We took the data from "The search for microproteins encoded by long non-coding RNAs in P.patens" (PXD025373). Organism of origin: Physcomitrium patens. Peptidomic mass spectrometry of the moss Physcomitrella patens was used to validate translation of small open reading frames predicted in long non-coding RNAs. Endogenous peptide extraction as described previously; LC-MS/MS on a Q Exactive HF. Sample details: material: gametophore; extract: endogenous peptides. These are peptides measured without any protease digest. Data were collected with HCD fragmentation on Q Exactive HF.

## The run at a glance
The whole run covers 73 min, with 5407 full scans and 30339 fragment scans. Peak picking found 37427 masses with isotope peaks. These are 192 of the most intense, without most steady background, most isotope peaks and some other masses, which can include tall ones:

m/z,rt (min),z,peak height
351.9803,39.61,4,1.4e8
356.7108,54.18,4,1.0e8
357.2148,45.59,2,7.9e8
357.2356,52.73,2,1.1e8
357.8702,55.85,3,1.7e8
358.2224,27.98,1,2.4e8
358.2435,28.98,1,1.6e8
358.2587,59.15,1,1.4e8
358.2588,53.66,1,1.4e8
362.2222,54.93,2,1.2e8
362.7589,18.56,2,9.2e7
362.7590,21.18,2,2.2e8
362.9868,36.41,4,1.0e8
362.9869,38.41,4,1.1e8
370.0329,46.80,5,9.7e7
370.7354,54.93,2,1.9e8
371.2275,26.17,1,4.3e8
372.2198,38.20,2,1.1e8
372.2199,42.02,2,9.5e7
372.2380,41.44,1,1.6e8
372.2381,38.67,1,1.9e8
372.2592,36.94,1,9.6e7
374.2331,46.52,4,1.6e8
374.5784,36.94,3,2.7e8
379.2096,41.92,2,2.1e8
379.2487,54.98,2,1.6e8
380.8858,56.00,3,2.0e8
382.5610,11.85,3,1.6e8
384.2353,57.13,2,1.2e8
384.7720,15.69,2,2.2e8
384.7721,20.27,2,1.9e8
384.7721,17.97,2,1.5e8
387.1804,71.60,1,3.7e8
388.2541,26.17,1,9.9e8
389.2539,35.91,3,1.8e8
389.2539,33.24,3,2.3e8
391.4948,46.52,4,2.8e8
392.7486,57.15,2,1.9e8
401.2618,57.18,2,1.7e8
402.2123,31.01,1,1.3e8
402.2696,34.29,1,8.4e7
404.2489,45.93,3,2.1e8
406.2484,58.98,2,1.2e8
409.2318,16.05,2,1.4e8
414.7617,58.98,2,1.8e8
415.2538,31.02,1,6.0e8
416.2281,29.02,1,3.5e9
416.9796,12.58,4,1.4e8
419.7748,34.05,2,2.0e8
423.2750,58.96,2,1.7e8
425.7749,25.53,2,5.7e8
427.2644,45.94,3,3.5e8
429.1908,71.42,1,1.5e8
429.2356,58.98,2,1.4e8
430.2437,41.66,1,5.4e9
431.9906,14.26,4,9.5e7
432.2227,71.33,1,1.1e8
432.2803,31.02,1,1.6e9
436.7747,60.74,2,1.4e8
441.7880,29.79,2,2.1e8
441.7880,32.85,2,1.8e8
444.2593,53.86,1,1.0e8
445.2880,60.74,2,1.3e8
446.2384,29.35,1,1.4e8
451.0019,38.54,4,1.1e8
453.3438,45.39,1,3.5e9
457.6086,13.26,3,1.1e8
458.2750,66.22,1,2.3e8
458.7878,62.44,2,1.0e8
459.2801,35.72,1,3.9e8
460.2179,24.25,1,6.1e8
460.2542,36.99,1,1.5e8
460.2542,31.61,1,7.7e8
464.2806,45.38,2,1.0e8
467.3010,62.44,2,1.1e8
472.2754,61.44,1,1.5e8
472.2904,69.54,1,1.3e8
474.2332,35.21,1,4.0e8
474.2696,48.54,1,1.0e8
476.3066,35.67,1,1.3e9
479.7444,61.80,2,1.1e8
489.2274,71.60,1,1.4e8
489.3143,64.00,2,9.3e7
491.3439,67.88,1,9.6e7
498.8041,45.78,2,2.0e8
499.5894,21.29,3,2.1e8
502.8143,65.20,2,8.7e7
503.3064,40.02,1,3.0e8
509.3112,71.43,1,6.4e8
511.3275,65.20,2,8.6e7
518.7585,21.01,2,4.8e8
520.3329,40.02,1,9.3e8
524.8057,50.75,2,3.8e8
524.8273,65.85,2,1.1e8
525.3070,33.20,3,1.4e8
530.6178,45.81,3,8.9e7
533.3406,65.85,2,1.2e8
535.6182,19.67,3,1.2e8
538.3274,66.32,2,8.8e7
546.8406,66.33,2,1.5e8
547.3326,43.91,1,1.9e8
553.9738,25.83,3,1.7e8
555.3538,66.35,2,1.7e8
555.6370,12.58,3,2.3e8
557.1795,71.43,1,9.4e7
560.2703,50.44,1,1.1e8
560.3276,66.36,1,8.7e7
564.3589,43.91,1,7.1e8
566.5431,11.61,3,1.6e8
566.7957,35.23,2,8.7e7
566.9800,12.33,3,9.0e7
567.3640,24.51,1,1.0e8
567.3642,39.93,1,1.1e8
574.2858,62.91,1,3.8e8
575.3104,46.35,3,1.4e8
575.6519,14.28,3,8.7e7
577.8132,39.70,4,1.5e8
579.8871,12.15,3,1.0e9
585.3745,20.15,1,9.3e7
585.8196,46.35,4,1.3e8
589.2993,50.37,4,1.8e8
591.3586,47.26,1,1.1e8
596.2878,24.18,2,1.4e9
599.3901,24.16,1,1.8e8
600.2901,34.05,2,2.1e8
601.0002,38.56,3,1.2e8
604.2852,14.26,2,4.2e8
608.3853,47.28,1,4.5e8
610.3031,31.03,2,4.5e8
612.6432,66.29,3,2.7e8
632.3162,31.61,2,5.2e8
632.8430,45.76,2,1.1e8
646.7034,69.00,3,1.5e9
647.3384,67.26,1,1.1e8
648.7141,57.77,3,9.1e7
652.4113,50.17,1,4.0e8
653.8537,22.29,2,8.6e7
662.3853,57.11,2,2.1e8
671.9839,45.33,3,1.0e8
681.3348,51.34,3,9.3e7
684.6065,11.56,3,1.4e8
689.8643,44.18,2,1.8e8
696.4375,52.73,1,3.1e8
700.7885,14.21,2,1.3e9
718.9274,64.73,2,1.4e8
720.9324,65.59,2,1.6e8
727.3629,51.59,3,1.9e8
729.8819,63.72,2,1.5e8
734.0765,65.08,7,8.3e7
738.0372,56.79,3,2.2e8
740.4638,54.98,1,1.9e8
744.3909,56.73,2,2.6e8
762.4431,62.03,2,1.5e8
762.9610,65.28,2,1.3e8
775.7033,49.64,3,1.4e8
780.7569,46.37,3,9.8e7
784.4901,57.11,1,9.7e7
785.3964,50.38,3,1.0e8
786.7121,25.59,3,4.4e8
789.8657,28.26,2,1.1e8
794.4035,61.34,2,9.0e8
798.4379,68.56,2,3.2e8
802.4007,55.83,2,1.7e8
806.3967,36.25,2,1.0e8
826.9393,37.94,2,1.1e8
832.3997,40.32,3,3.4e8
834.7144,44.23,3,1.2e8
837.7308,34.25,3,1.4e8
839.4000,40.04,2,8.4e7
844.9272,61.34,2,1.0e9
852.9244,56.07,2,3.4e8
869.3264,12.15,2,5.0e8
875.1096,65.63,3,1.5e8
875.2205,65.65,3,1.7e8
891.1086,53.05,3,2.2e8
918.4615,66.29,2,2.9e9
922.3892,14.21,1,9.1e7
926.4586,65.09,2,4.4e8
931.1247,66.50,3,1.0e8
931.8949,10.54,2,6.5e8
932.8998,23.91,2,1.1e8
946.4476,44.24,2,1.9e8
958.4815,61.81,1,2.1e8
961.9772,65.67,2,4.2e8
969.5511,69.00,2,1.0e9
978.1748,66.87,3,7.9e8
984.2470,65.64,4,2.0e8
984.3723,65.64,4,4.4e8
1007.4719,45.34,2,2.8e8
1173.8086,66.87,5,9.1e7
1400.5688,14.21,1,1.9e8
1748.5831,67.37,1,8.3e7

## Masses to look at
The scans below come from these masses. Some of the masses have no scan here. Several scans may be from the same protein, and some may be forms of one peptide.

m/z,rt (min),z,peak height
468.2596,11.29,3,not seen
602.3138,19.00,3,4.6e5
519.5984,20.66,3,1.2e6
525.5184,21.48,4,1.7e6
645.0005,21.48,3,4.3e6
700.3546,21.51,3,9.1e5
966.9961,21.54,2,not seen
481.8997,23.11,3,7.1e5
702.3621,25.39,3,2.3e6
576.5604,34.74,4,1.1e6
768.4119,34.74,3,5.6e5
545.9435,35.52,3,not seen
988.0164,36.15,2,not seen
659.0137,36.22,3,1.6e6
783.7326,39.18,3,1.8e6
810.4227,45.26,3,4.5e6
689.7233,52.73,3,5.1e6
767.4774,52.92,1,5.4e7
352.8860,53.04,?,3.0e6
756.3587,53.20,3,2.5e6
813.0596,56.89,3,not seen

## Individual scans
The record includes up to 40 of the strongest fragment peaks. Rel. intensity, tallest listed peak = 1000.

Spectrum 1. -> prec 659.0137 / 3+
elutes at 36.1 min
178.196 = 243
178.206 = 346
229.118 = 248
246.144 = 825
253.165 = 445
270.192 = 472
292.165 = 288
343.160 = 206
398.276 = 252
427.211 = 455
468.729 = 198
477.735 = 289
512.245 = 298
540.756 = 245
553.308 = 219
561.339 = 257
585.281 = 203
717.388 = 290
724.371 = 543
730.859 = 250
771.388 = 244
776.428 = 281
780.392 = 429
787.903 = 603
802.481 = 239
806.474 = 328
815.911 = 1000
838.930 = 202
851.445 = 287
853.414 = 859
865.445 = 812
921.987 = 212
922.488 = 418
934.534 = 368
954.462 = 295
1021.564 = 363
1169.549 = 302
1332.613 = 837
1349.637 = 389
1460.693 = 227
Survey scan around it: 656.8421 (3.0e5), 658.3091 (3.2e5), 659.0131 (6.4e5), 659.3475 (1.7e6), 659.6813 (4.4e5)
Best hit: LRPADGNETSGAYKVAVLN
Probability correct: 99%
Source protein: transketolase (LOC112287251, A0A2K1JYG0)
Fragment ions:
ion	m/z
b16 2+	815.911
b8	853.414
b13	1332.613
y2	246.144
b17 2+	865.445
b7	724.371
b2	270.192
b8 2+	427.211
b2-NH3	253.165
b15 2+	780.392
b18 2+ isotope	922.488
y9	934.534
y10	1021.564
y7	806.474
b12	1169.549
b10-H2O 2+	512.245
b9	954.462
b9 2+	477.735
int YK	292.165
int KVAV	398.276
b14 2+	730.859
y2-NH3	229.118
b11-H2O 2+	540.756
b15-H2O 2+	771.388
b5	553.308
b18 2+	921.987
b12 2+	585.281
b9-H2O 2+	468.729

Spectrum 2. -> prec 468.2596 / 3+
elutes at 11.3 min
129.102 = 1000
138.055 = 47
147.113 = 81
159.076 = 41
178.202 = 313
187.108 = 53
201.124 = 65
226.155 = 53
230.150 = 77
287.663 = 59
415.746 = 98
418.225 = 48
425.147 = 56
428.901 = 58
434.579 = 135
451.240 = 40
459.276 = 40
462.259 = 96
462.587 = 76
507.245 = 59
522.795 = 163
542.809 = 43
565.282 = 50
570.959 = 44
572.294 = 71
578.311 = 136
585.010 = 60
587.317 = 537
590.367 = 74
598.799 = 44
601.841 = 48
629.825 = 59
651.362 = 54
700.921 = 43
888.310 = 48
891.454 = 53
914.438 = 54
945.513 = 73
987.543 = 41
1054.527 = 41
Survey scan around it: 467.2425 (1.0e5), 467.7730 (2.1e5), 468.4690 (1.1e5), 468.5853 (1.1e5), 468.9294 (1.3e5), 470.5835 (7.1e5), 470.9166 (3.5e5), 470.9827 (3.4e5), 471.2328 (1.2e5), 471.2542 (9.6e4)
Best hit: TKEVDATRQNLK
Probability correct: 99%
Source protein: a variant or close relative of transketolase (LOC112287251, A0A2K1JYG0)
Fragment ions:
ion	m/z
y1-H2O	129.102
y10 2+	587.317
y9 2+	522.795
y10-H2O 2+	578.311
y11 3+	434.579
y7 2+	415.746
parent-H2O 3+	462.259
y1	147.113
b2	230.150
parent-NH3 3+	462.587
y8	945.513
b10 2+	572.294
y11 2+	651.362
b8 2+	451.240

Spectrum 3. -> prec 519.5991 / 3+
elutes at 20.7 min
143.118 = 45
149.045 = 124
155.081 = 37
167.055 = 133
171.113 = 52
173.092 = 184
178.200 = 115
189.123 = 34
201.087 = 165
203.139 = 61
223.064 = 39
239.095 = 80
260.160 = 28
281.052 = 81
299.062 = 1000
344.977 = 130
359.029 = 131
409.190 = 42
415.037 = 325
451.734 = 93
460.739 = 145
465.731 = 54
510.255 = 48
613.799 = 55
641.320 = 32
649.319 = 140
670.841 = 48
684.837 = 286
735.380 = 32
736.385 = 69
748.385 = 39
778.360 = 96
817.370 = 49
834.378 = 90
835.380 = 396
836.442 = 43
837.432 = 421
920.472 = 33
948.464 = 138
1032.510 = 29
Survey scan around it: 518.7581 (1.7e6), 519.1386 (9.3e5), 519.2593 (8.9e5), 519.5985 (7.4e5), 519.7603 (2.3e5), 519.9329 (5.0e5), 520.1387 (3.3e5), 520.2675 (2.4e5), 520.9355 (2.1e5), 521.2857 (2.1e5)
Best hit: SPNKANSYAVHGAALG
Probability correct: 90%
Source protein: transketolase (LOC112287251, A0A2K1JYG0)
Fragment ions:
ion	m/z
b14 2+	684.837
b13 2+	649.319
b12 2+	613.799
y2-H2O	171.113
y2	189.123
y15 2+	735.380
b10	1032.510
y3	260.160

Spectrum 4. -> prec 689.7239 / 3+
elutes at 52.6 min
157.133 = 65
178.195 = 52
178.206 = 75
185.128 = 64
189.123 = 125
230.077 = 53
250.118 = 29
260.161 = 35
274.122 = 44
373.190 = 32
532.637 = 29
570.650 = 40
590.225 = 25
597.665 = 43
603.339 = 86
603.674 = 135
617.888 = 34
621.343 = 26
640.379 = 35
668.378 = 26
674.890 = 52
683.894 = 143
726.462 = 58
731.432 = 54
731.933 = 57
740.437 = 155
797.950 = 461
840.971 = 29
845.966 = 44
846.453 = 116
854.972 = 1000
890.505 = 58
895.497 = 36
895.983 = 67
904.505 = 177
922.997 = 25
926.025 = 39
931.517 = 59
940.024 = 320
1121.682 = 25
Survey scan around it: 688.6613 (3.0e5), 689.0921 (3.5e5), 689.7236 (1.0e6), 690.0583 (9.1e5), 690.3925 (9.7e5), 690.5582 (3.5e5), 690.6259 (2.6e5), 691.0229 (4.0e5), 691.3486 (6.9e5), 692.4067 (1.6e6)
Best hit: LSRQKLPNLAGTSIDNVALG
Probability correct: 90%
Source protein: a variant or close relative of transketolase (LOC112287251, A0A2K1JYG0)
Fragment ions:
ion	m/z
b16 2+	854.972
b15 2+	797.950
b18 2+	940.024
b17 2+	904.505
b14 2+	740.437
b13 2+	683.894
y2	189.123
b16-NH3 2+	846.453
int LA-CO	157.133
int LA	185.128
b18-NH3 2+	931.517
b6	726.462
b14-H2O 2+ isotope	731.933
b14-H2O 2+	731.432
int DN	230.077
b13-H2O 2+	674.890
b16-H2O 2+	845.966
b17-H2O 2+	895.497
b12 2+	640.379
y3	260.161
b10	1121.682

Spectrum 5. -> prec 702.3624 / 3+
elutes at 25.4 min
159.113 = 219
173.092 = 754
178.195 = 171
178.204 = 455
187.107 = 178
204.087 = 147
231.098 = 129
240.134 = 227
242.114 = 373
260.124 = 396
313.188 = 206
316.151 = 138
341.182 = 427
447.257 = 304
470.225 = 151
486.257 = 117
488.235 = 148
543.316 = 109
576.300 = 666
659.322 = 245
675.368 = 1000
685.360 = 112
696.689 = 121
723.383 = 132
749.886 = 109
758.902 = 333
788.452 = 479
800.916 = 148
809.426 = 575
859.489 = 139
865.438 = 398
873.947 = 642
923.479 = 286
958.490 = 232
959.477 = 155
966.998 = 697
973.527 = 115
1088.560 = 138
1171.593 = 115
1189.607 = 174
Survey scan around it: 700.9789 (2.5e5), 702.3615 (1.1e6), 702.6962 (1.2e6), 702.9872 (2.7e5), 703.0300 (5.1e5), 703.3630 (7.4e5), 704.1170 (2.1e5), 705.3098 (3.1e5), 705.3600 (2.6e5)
Best hit: TASVETAQKTDNALVEKSVN
Probability correct: 99%
Source protein: transketolase (LOC112287251, A0A2K1JYG0)
Fragment ions:
ion	m/z
y6	675.368
b2	173.092
y18 2+	966.998
y5	576.300
y16 2+	873.947
y15 2+	809.426
y7	788.452
b4-H2O	341.182
y16-NH3 2+	865.438
b3	260.124
b3-H2O	242.114
y14 2+	758.902
y4	447.257
y17 2+	923.479
b13 2+	659.322
y18-NH3 2+	958.490
int SV-CO	159.113
int SV	187.107
y11	1189.607
b5-H2O	470.225
b5	488.235
y15-NH3 2+	800.916
y8	859.489
y10	1088.560
int SVE	316.151
y13 2+	723.383
int ET	231.098
parent-NH3 3+	696.689
y9	973.527
y11-H2O	1171.593

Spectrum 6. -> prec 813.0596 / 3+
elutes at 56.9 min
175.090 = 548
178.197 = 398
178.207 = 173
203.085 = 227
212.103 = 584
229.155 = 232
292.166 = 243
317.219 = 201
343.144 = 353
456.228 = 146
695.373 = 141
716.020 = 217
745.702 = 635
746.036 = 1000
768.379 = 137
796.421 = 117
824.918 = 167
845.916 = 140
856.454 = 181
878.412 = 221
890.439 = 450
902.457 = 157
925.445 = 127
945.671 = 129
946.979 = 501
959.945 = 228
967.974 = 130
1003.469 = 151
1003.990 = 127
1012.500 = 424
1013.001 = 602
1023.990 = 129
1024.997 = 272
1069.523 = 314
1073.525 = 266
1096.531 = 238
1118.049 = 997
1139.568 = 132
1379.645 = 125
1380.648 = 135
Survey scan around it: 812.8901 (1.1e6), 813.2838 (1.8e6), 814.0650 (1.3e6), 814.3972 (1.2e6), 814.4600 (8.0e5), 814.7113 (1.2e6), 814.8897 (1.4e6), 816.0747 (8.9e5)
Best hit: AMPNMLMLRPADGNETSGAYKVA
Probability correct: 99%
Source protein: transketolase (LOC112287251, A0A2K1JYG0)
Fragment ions:
ion	m/z
y21 3+ isotope	746.036
y21 2+	1118.049
y21 3+	745.702
y19 2+ isotope	1013.001
int PN	212.103
a2	175.090
y18 2+	946.979
y17 2+	890.439
y19 2+	1012.500
int MPN	343.144
y20 2+	1069.523
int YK	292.166
y11	1096.531
b2	203.085
y3	317.219
y16 2+	824.918
int PNML	456.228
y7	695.373
y15 2+	768.379
b13-H2O	1380.648
y19-NH3 2+	1003.990
y14	1379.645
y8	796.421

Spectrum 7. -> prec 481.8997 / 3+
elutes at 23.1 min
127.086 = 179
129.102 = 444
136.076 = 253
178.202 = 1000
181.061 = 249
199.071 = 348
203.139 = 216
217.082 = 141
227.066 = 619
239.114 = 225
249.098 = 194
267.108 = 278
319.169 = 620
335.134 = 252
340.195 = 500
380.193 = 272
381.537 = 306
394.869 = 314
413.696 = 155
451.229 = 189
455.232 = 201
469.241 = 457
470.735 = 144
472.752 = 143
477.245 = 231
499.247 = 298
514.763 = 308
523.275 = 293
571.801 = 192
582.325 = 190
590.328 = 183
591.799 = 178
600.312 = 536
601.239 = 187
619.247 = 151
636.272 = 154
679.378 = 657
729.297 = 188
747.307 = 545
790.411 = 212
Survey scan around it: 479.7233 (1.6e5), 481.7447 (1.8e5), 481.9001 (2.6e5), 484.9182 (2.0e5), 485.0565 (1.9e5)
Best hit: EDGPTHQPIEHLA
Probability correct: 99%
Source protein: transketolase (LOC112287251, A0A2K1JYG0)
Fragment ions:
ion	m/z
y6	679.378
b2-H2O	227.066
b7-H2O	747.307
y11 2+	600.312
y3	340.195
y4	469.241
y9-NH3 2+	514.763
y10 3+	381.537
y9 2+	523.275
int EH	267.108
int IEH	380.193
int PIEH	477.245
int TH	239.114
y2	203.139
y7-NH3	790.411
int EH-H2O	249.098
y10 2+	571.801
y5	582.325
y4-H2O	451.229
int PIEHL	590.328
y11-NH3 2+	591.799
b6-H2O	619.247
y8 2+	472.752
a2	217.082

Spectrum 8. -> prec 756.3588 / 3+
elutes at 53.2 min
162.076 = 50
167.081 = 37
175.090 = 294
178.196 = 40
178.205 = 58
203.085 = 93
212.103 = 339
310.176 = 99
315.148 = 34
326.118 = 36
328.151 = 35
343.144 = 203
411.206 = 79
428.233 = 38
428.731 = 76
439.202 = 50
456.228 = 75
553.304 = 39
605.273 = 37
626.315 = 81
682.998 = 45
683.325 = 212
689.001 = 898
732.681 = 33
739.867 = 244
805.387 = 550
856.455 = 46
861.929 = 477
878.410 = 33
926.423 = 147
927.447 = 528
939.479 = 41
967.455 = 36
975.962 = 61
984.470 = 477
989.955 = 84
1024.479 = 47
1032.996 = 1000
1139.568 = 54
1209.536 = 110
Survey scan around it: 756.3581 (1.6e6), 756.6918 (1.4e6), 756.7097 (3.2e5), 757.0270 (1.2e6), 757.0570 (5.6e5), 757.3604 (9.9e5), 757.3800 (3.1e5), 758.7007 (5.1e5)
Compared with scan 6, this peptide measures about 170.10 Da lighter. Shared peaks include that scan's b2. Moved by the same mass, divided by the ion's charge: scan 6's y8 to 626.315 (y6 here), y11 to 926.423 (y9 here), y14 to 1209.536 (y12 here), y15 2+ to 683.325 (y13 2+ here), y16 2+ to 739.867 (y14 2+ here).
Best hit: AMPNMLMLRPADGNETSGAYK
Probability correct: 99%
Source protein: transketolase (LOC112287251, A0A2K1JYG0)
Fragment ions:
ion	m/z
y19 2+	1032.996
y19 3+	689.001
y15 2+	805.387
y17 2+	927.447
y16 2+	861.929
y18 2+	984.470
int PN	212.103
a2	175.090
y14 2+	739.867
y13 2+	683.325
int MPN	343.144
y9	926.423
y12	1209.536
y2	310.176
b2	203.085
y6	626.315
int PNML	456.228
y18-NH3 2+	975.962
y19-NH3 2+	1024.479
y12 2+	605.273
y20 3+	732.681

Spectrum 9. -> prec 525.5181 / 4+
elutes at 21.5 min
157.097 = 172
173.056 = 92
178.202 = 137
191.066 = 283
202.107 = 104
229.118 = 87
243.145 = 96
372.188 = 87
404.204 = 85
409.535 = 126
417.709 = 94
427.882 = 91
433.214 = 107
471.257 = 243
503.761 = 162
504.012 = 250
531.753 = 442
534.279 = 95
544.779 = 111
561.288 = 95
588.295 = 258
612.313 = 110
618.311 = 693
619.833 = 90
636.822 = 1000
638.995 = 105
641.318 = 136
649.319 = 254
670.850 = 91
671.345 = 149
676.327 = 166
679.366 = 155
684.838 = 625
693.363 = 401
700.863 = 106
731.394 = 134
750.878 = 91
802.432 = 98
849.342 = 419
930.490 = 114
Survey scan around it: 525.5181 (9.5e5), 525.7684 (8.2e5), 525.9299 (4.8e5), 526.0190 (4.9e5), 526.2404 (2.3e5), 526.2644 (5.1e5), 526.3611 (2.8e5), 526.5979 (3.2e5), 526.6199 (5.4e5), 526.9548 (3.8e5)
Against scan 3, this peptide measures about 542.27 Da heavier. The peaks in common include scan 3's b13 2+ and b14 2+. Shifted by that mass: that scan's y2 to 731.394 (y7 here), y3 to 802.432 (y8 here).
Best hit: SPNKANSYAVHGAALGGKEVE
Probability correct: 99%
Source protein: transketolase (LOC112287251, A0A2K1JYG0)
Fragment ions:
ion	m/z
y6	618.311
b14 2+	684.838
b13 2+	649.319
y20 4+ isotope	504.012
a2	157.097
b14-NH3 2+	676.327
y20 4+	503.761
y20 3+	671.345
y7	731.394
b12 3+	409.535
y10	930.490
b6	612.313
b13 3+	433.214
y14 2+	700.863
y19 3+	638.995
y8	802.432
int GGK	243.145
y5	561.288
y11 2+	534.279
y2-H2O	229.118
int GGKE	372.188

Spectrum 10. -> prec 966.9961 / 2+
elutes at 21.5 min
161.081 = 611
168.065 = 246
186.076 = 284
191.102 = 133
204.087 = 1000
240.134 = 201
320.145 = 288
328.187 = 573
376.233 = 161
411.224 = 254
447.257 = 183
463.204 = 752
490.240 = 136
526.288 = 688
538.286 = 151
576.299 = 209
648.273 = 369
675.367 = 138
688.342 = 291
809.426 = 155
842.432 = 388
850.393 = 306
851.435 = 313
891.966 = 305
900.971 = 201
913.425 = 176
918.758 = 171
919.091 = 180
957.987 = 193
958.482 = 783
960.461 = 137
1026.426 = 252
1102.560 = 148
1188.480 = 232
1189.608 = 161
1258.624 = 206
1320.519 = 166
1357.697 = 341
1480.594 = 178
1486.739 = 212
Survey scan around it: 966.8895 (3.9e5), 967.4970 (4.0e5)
Against scan 5, this peptide measures about 172.09 Da lighter. Shared peaks include that scan's y4, y5, y6, y11 and y15 2+.
Best hit: SVETAQKTDNALVEKSVN
Probability correct: 90%
Source protein: transketolase (LOC112287251, A0A2K1JYG0)
Fragment ions:
ion	m/z
parent-NH3 2+	958.482
b16-H2O 2+	842.432
b13	1357.697
b16 2+	851.435
b17-H2O 2+	891.966
b14	1486.739
y5	576.299
b12	1258.624
b17 2+	900.971
parent-H2O 2+	957.987
y4	447.257
y11	1189.608
y15 2+	809.426
y6	675.367
b9	960.461

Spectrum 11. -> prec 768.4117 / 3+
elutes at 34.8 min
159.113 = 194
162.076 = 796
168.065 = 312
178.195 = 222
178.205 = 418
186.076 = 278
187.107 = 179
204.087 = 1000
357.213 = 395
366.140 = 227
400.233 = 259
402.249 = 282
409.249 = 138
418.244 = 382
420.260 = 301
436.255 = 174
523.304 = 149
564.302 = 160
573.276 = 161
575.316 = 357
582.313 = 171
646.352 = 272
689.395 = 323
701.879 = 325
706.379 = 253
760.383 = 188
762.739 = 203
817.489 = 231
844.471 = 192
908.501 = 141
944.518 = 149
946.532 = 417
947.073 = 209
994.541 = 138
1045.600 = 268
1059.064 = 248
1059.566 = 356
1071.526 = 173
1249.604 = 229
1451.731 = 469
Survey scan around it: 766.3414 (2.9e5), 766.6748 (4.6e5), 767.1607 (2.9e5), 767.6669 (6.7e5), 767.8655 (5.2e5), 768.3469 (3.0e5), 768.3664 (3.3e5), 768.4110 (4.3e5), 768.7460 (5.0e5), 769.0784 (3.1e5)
Compared with scan 10, the neutral mass is about 370.24 Da heavier. Shifted by that mass, divided by the ion's charge: scan 10's y4 to 817.489 (y7 here), y5 to 946.532 (y8 here), y6 to 1045.600 (y9 here), y15 2+ to 994.541 (y18 2+ here).
Best hit: SVETAQKTDNALVEKSVNTIR
Probability correct: 90%
Source protein: transketolase (LOC112287251, A0A2K1JYG0)
Fragment ions:
ion	m/z
y8	946.532
int VEK	357.213
y19 2+ isotope	1059.566
y6	689.395
y9	1045.600
y19 3+	706.379
y19 2+	1059.064
y7	817.489
parent-NH3 3+	762.739
a2	159.113
y15 2+	844.471
b2	187.107
b11 2+	573.276
y9 2+	523.304
y16 2+	908.501
y7 2+	409.249
y18 2+	994.541

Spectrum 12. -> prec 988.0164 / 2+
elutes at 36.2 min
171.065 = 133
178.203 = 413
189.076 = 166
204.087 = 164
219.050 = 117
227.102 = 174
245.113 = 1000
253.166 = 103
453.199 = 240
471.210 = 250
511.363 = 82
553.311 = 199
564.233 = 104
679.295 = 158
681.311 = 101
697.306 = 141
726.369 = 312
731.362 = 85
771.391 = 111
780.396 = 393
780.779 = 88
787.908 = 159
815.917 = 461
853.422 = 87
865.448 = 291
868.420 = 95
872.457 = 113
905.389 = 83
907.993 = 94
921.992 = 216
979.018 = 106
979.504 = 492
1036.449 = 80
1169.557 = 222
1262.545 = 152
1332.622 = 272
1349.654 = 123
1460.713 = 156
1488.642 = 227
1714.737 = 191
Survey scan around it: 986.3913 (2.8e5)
The same neutral mass as scan 1, in a different charge state and at about the same time. The peaks in common include that scan's b5, b8, b12, b13, b15 2+, b16 2+, b17 2+ and b18 2+.
Best hit: LRPADGNETSGAYKVAVLN
Probability correct: 99%
Source protein: transketolase (LOC112287251, A0A2K1JYG0)
Fragment ions:
ion	m/z
parent-NH3 2+	979.504
b16 2+	815.917
b15 2+	780.396
b17 2+	865.448
b13	1332.622
b12	1169.557
b18 2+	921.992
b5	553.311
b14	1460.713
b15-H2O 2+	771.391
parent-H2O 2+	979.018
b2-NH3	253.166
b8	853.422

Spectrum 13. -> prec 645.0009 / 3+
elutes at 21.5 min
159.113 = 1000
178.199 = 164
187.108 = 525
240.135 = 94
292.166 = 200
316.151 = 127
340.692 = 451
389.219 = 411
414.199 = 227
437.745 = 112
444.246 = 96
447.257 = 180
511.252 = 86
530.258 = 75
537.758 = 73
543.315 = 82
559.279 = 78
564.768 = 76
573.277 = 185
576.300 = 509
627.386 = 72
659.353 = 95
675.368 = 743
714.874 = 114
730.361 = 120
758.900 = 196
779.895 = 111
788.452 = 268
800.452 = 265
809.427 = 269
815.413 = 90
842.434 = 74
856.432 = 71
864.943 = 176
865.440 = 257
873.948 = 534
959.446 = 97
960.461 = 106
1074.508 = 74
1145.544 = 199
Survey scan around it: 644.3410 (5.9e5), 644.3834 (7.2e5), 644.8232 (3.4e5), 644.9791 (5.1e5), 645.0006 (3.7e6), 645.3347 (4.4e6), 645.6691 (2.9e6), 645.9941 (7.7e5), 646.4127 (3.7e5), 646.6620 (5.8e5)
The same neutral mass as scan 10, in a different charge state and at about the same time. Shared peaks include that scan's b9, y4, y5, y6 and y15 2+.
Best hit: SVETAQKTDNALVEKSVN
Probability correct: 99%
Source protein: transketolase (LOC112287251, A0A2K1JYG0)
Fragment ions:
ion	m/z
a2	159.113
y6	675.368
y16 2+	873.948
b2	187.108
y5	576.300
y15 2+	809.427
y7	788.452
y16-NH3 2+	865.440
int DNAL	414.199
b11	1145.544
y14 2+	758.900
b11 2+	573.277
y4	447.257
y16-H2O 2+	864.943
b3	316.151
y13-NH3 2+	714.874
b9	960.461
int VEKS	444.246
y12 2+	659.353
y5-NH3	559.279
b11-NH3 2+	564.768
b10	1074.508
b16-H2O 2+	842.434
b10 2+	537.758

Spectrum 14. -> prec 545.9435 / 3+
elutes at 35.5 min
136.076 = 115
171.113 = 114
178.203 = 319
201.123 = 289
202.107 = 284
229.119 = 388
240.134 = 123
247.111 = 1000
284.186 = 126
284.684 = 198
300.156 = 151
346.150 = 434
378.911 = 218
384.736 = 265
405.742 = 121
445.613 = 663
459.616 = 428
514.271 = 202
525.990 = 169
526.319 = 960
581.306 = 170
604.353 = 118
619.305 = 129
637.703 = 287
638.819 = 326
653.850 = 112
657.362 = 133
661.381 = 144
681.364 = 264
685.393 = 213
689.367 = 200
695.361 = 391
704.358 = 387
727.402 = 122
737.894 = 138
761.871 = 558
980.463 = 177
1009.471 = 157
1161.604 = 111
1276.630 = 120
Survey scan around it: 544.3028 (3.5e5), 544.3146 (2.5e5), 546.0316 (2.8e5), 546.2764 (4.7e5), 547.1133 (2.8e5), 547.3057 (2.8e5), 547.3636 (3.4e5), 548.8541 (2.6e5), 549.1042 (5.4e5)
Best hit: IDAVEKANSGHPGLPM
Probability correct: 99%
Source protein: transketolase (LOC112287251, A0A2K1JYG0)
Fragment ions:
ion	m/z
y2	247.111
y15 2+	761.871
b14 2+	695.361
b2	229.119
y14 2+	704.358
b13 2+	638.819
a2	201.123
y5	514.271
y10	980.463
b3	300.156
y12 2+	619.305
b7	727.402
b13	1276.630

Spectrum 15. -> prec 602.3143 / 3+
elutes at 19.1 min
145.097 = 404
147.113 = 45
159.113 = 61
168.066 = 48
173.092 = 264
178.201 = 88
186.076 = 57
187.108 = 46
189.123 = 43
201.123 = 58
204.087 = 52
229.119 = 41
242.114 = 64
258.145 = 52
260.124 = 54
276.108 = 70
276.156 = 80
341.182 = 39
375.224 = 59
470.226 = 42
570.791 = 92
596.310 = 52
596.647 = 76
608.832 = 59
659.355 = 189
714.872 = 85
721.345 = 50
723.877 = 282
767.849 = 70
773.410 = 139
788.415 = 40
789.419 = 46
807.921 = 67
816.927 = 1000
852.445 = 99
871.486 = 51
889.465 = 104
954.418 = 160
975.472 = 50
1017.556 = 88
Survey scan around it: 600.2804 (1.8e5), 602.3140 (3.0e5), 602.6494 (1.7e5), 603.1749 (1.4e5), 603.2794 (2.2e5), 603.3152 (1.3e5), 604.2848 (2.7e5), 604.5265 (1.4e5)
Relative to scan 5, the neutral mass is about 300.14 Da lighter. Recurring here: that scan's b2 and b3. Moved by the same mass: scan 5's y4 to 147.113 (y1 here), y5 to 276.156 (y2 here), y6 to 375.224 (y3 here), y10 to 788.415 (y7 here), y11 to 889.465 (y8 here).
Best hit: TASVETAQKTDNALVEK
Probability correct: 99%
Source protein: transketolase (LOC112287251, A0A2K1JYG0)
Fragment ions:
ion	m/z
y15 2+	816.927
a2	145.097
y13 2+	723.877
b2	173.092
y12 2+	659.355
y14 2+	773.410
y8	889.465
y16 2+	852.445
y9	1017.556
y13-H2O 2+	714.872
y2	276.156
parent-H2O 3+ isotope	596.647
y15-H2O 2+	807.921
b3-H2O	242.114
int SV-CO	159.113
y11 2+	608.832
y3	375.224
int VE-CO	201.123
b3	260.124
parent-H2O 3+	596.310
y2-H2O	258.145
int SV	187.108
y1	147.113
b5-H2O	470.226
int VE	229.119
y7	788.415
b4-H2O	341.182

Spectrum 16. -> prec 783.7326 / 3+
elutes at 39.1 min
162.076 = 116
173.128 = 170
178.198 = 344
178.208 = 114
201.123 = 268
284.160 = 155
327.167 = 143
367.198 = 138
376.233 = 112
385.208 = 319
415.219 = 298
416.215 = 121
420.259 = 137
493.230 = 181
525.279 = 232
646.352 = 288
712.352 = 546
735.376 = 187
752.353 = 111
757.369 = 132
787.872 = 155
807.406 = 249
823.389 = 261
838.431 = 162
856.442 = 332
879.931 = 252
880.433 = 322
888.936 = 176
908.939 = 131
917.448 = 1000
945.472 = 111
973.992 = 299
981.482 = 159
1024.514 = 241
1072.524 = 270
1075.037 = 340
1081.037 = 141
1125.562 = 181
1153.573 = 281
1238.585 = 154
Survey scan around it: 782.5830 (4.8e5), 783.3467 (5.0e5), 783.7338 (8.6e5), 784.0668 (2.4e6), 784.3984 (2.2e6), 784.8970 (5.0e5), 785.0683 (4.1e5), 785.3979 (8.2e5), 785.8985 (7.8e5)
Best hit: VTTTIGYGSPNKANSYAVHGAALG
Probability correct: 99%
Source protein: a variant or close relative of transketolase (LOC112287251, A0A2K1JYG0)
Fragment ions:
ion	m/z
y19 2+	917.448
y22 2+	1075.037
b9	880.433
b4-H2O	385.208
y20 2+	973.992
b22-NH3 2+	1072.524
b2	201.123
y18-H2O 2+	879.931
y17 2+	807.406
y21 2+	1024.514
y6	525.279
y15 2+	735.376
y23 2+	1125.562
y18 2+	888.936
a2	173.128
b19 2+	981.482
b3-H2O	284.160
b22 2+	1081.037
y19-NH3 2+	908.939
y10	945.472

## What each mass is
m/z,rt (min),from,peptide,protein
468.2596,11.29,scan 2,TKEVDATRQNLK,a variant or close relative of transketolase (A0A2K1JYG0)
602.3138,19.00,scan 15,TASVETAQKTDNALVEK,transketolase (A0A2K1JYG0)
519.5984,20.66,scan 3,SPNKANSYAVHGAALG,transketolase (A0A2K1JYG0)
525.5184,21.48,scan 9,SPNKANSYAVHGAALGGKEVE,transketolase (A0A2K1JYG0)
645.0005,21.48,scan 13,SVETAQKTDNALVEKSVN,transketolase (A0A2K1JYG0)
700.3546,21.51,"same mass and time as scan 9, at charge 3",SPNKANSYAVHGAALGGKEVE,transketolase (A0A2K1JYG0)
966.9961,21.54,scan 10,SVETAQKTDNALVEKSVN,transketolase (A0A2K1JYG0)
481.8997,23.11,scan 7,EDGPTHQPIEHLA,transketolase (A0A2K1JYG0)
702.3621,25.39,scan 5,TASVETAQKTDNALVEKSVN,transketolase (A0A2K1JYG0)
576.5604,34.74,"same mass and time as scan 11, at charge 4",SVETAQKTDNALVEKSVNTIR,transketolase (A0A2K1JYG0)
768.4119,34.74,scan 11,SVETAQKTDNALVEKSVNTIR,transketolase (A0A2K1JYG0)
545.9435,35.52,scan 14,IDAVEKANSGHPGLPM,transketolase (A0A2K1JYG0)
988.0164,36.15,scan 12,LRPADGNETSGAYKVAVLN,transketolase (A0A2K1JYG0)
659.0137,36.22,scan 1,LRPADGNETSGAYKVAVLN,transketolase (A0A2K1JYG0)
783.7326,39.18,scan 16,VTTTIGYGSPNKANSYAVHGAALG,a variant or close relative of transketolase (A0A2K1JYG0)
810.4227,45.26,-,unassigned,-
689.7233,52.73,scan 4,LSRQKLPNLAGTSIDNVALG,a variant or close relative of transketolase (A0A2K1JYG0)
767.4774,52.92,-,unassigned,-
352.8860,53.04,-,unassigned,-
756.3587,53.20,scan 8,AMPNMLMLRPADGNETSGAYK,transketolase (A0A2K1JYG0)
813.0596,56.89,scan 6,AMPNMLMLRPADGNETSGAYKVA,transketolase (A0A2K1JYG0)

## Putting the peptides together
- Scans 1, 2, 3, 4, 5, 6, 7, 8, 9, 10, 11, 12, 13, 14, 15 and 16: 14 peptides of transketolase (LOC112287251, A0A2K1JYG0) or of its close relatives.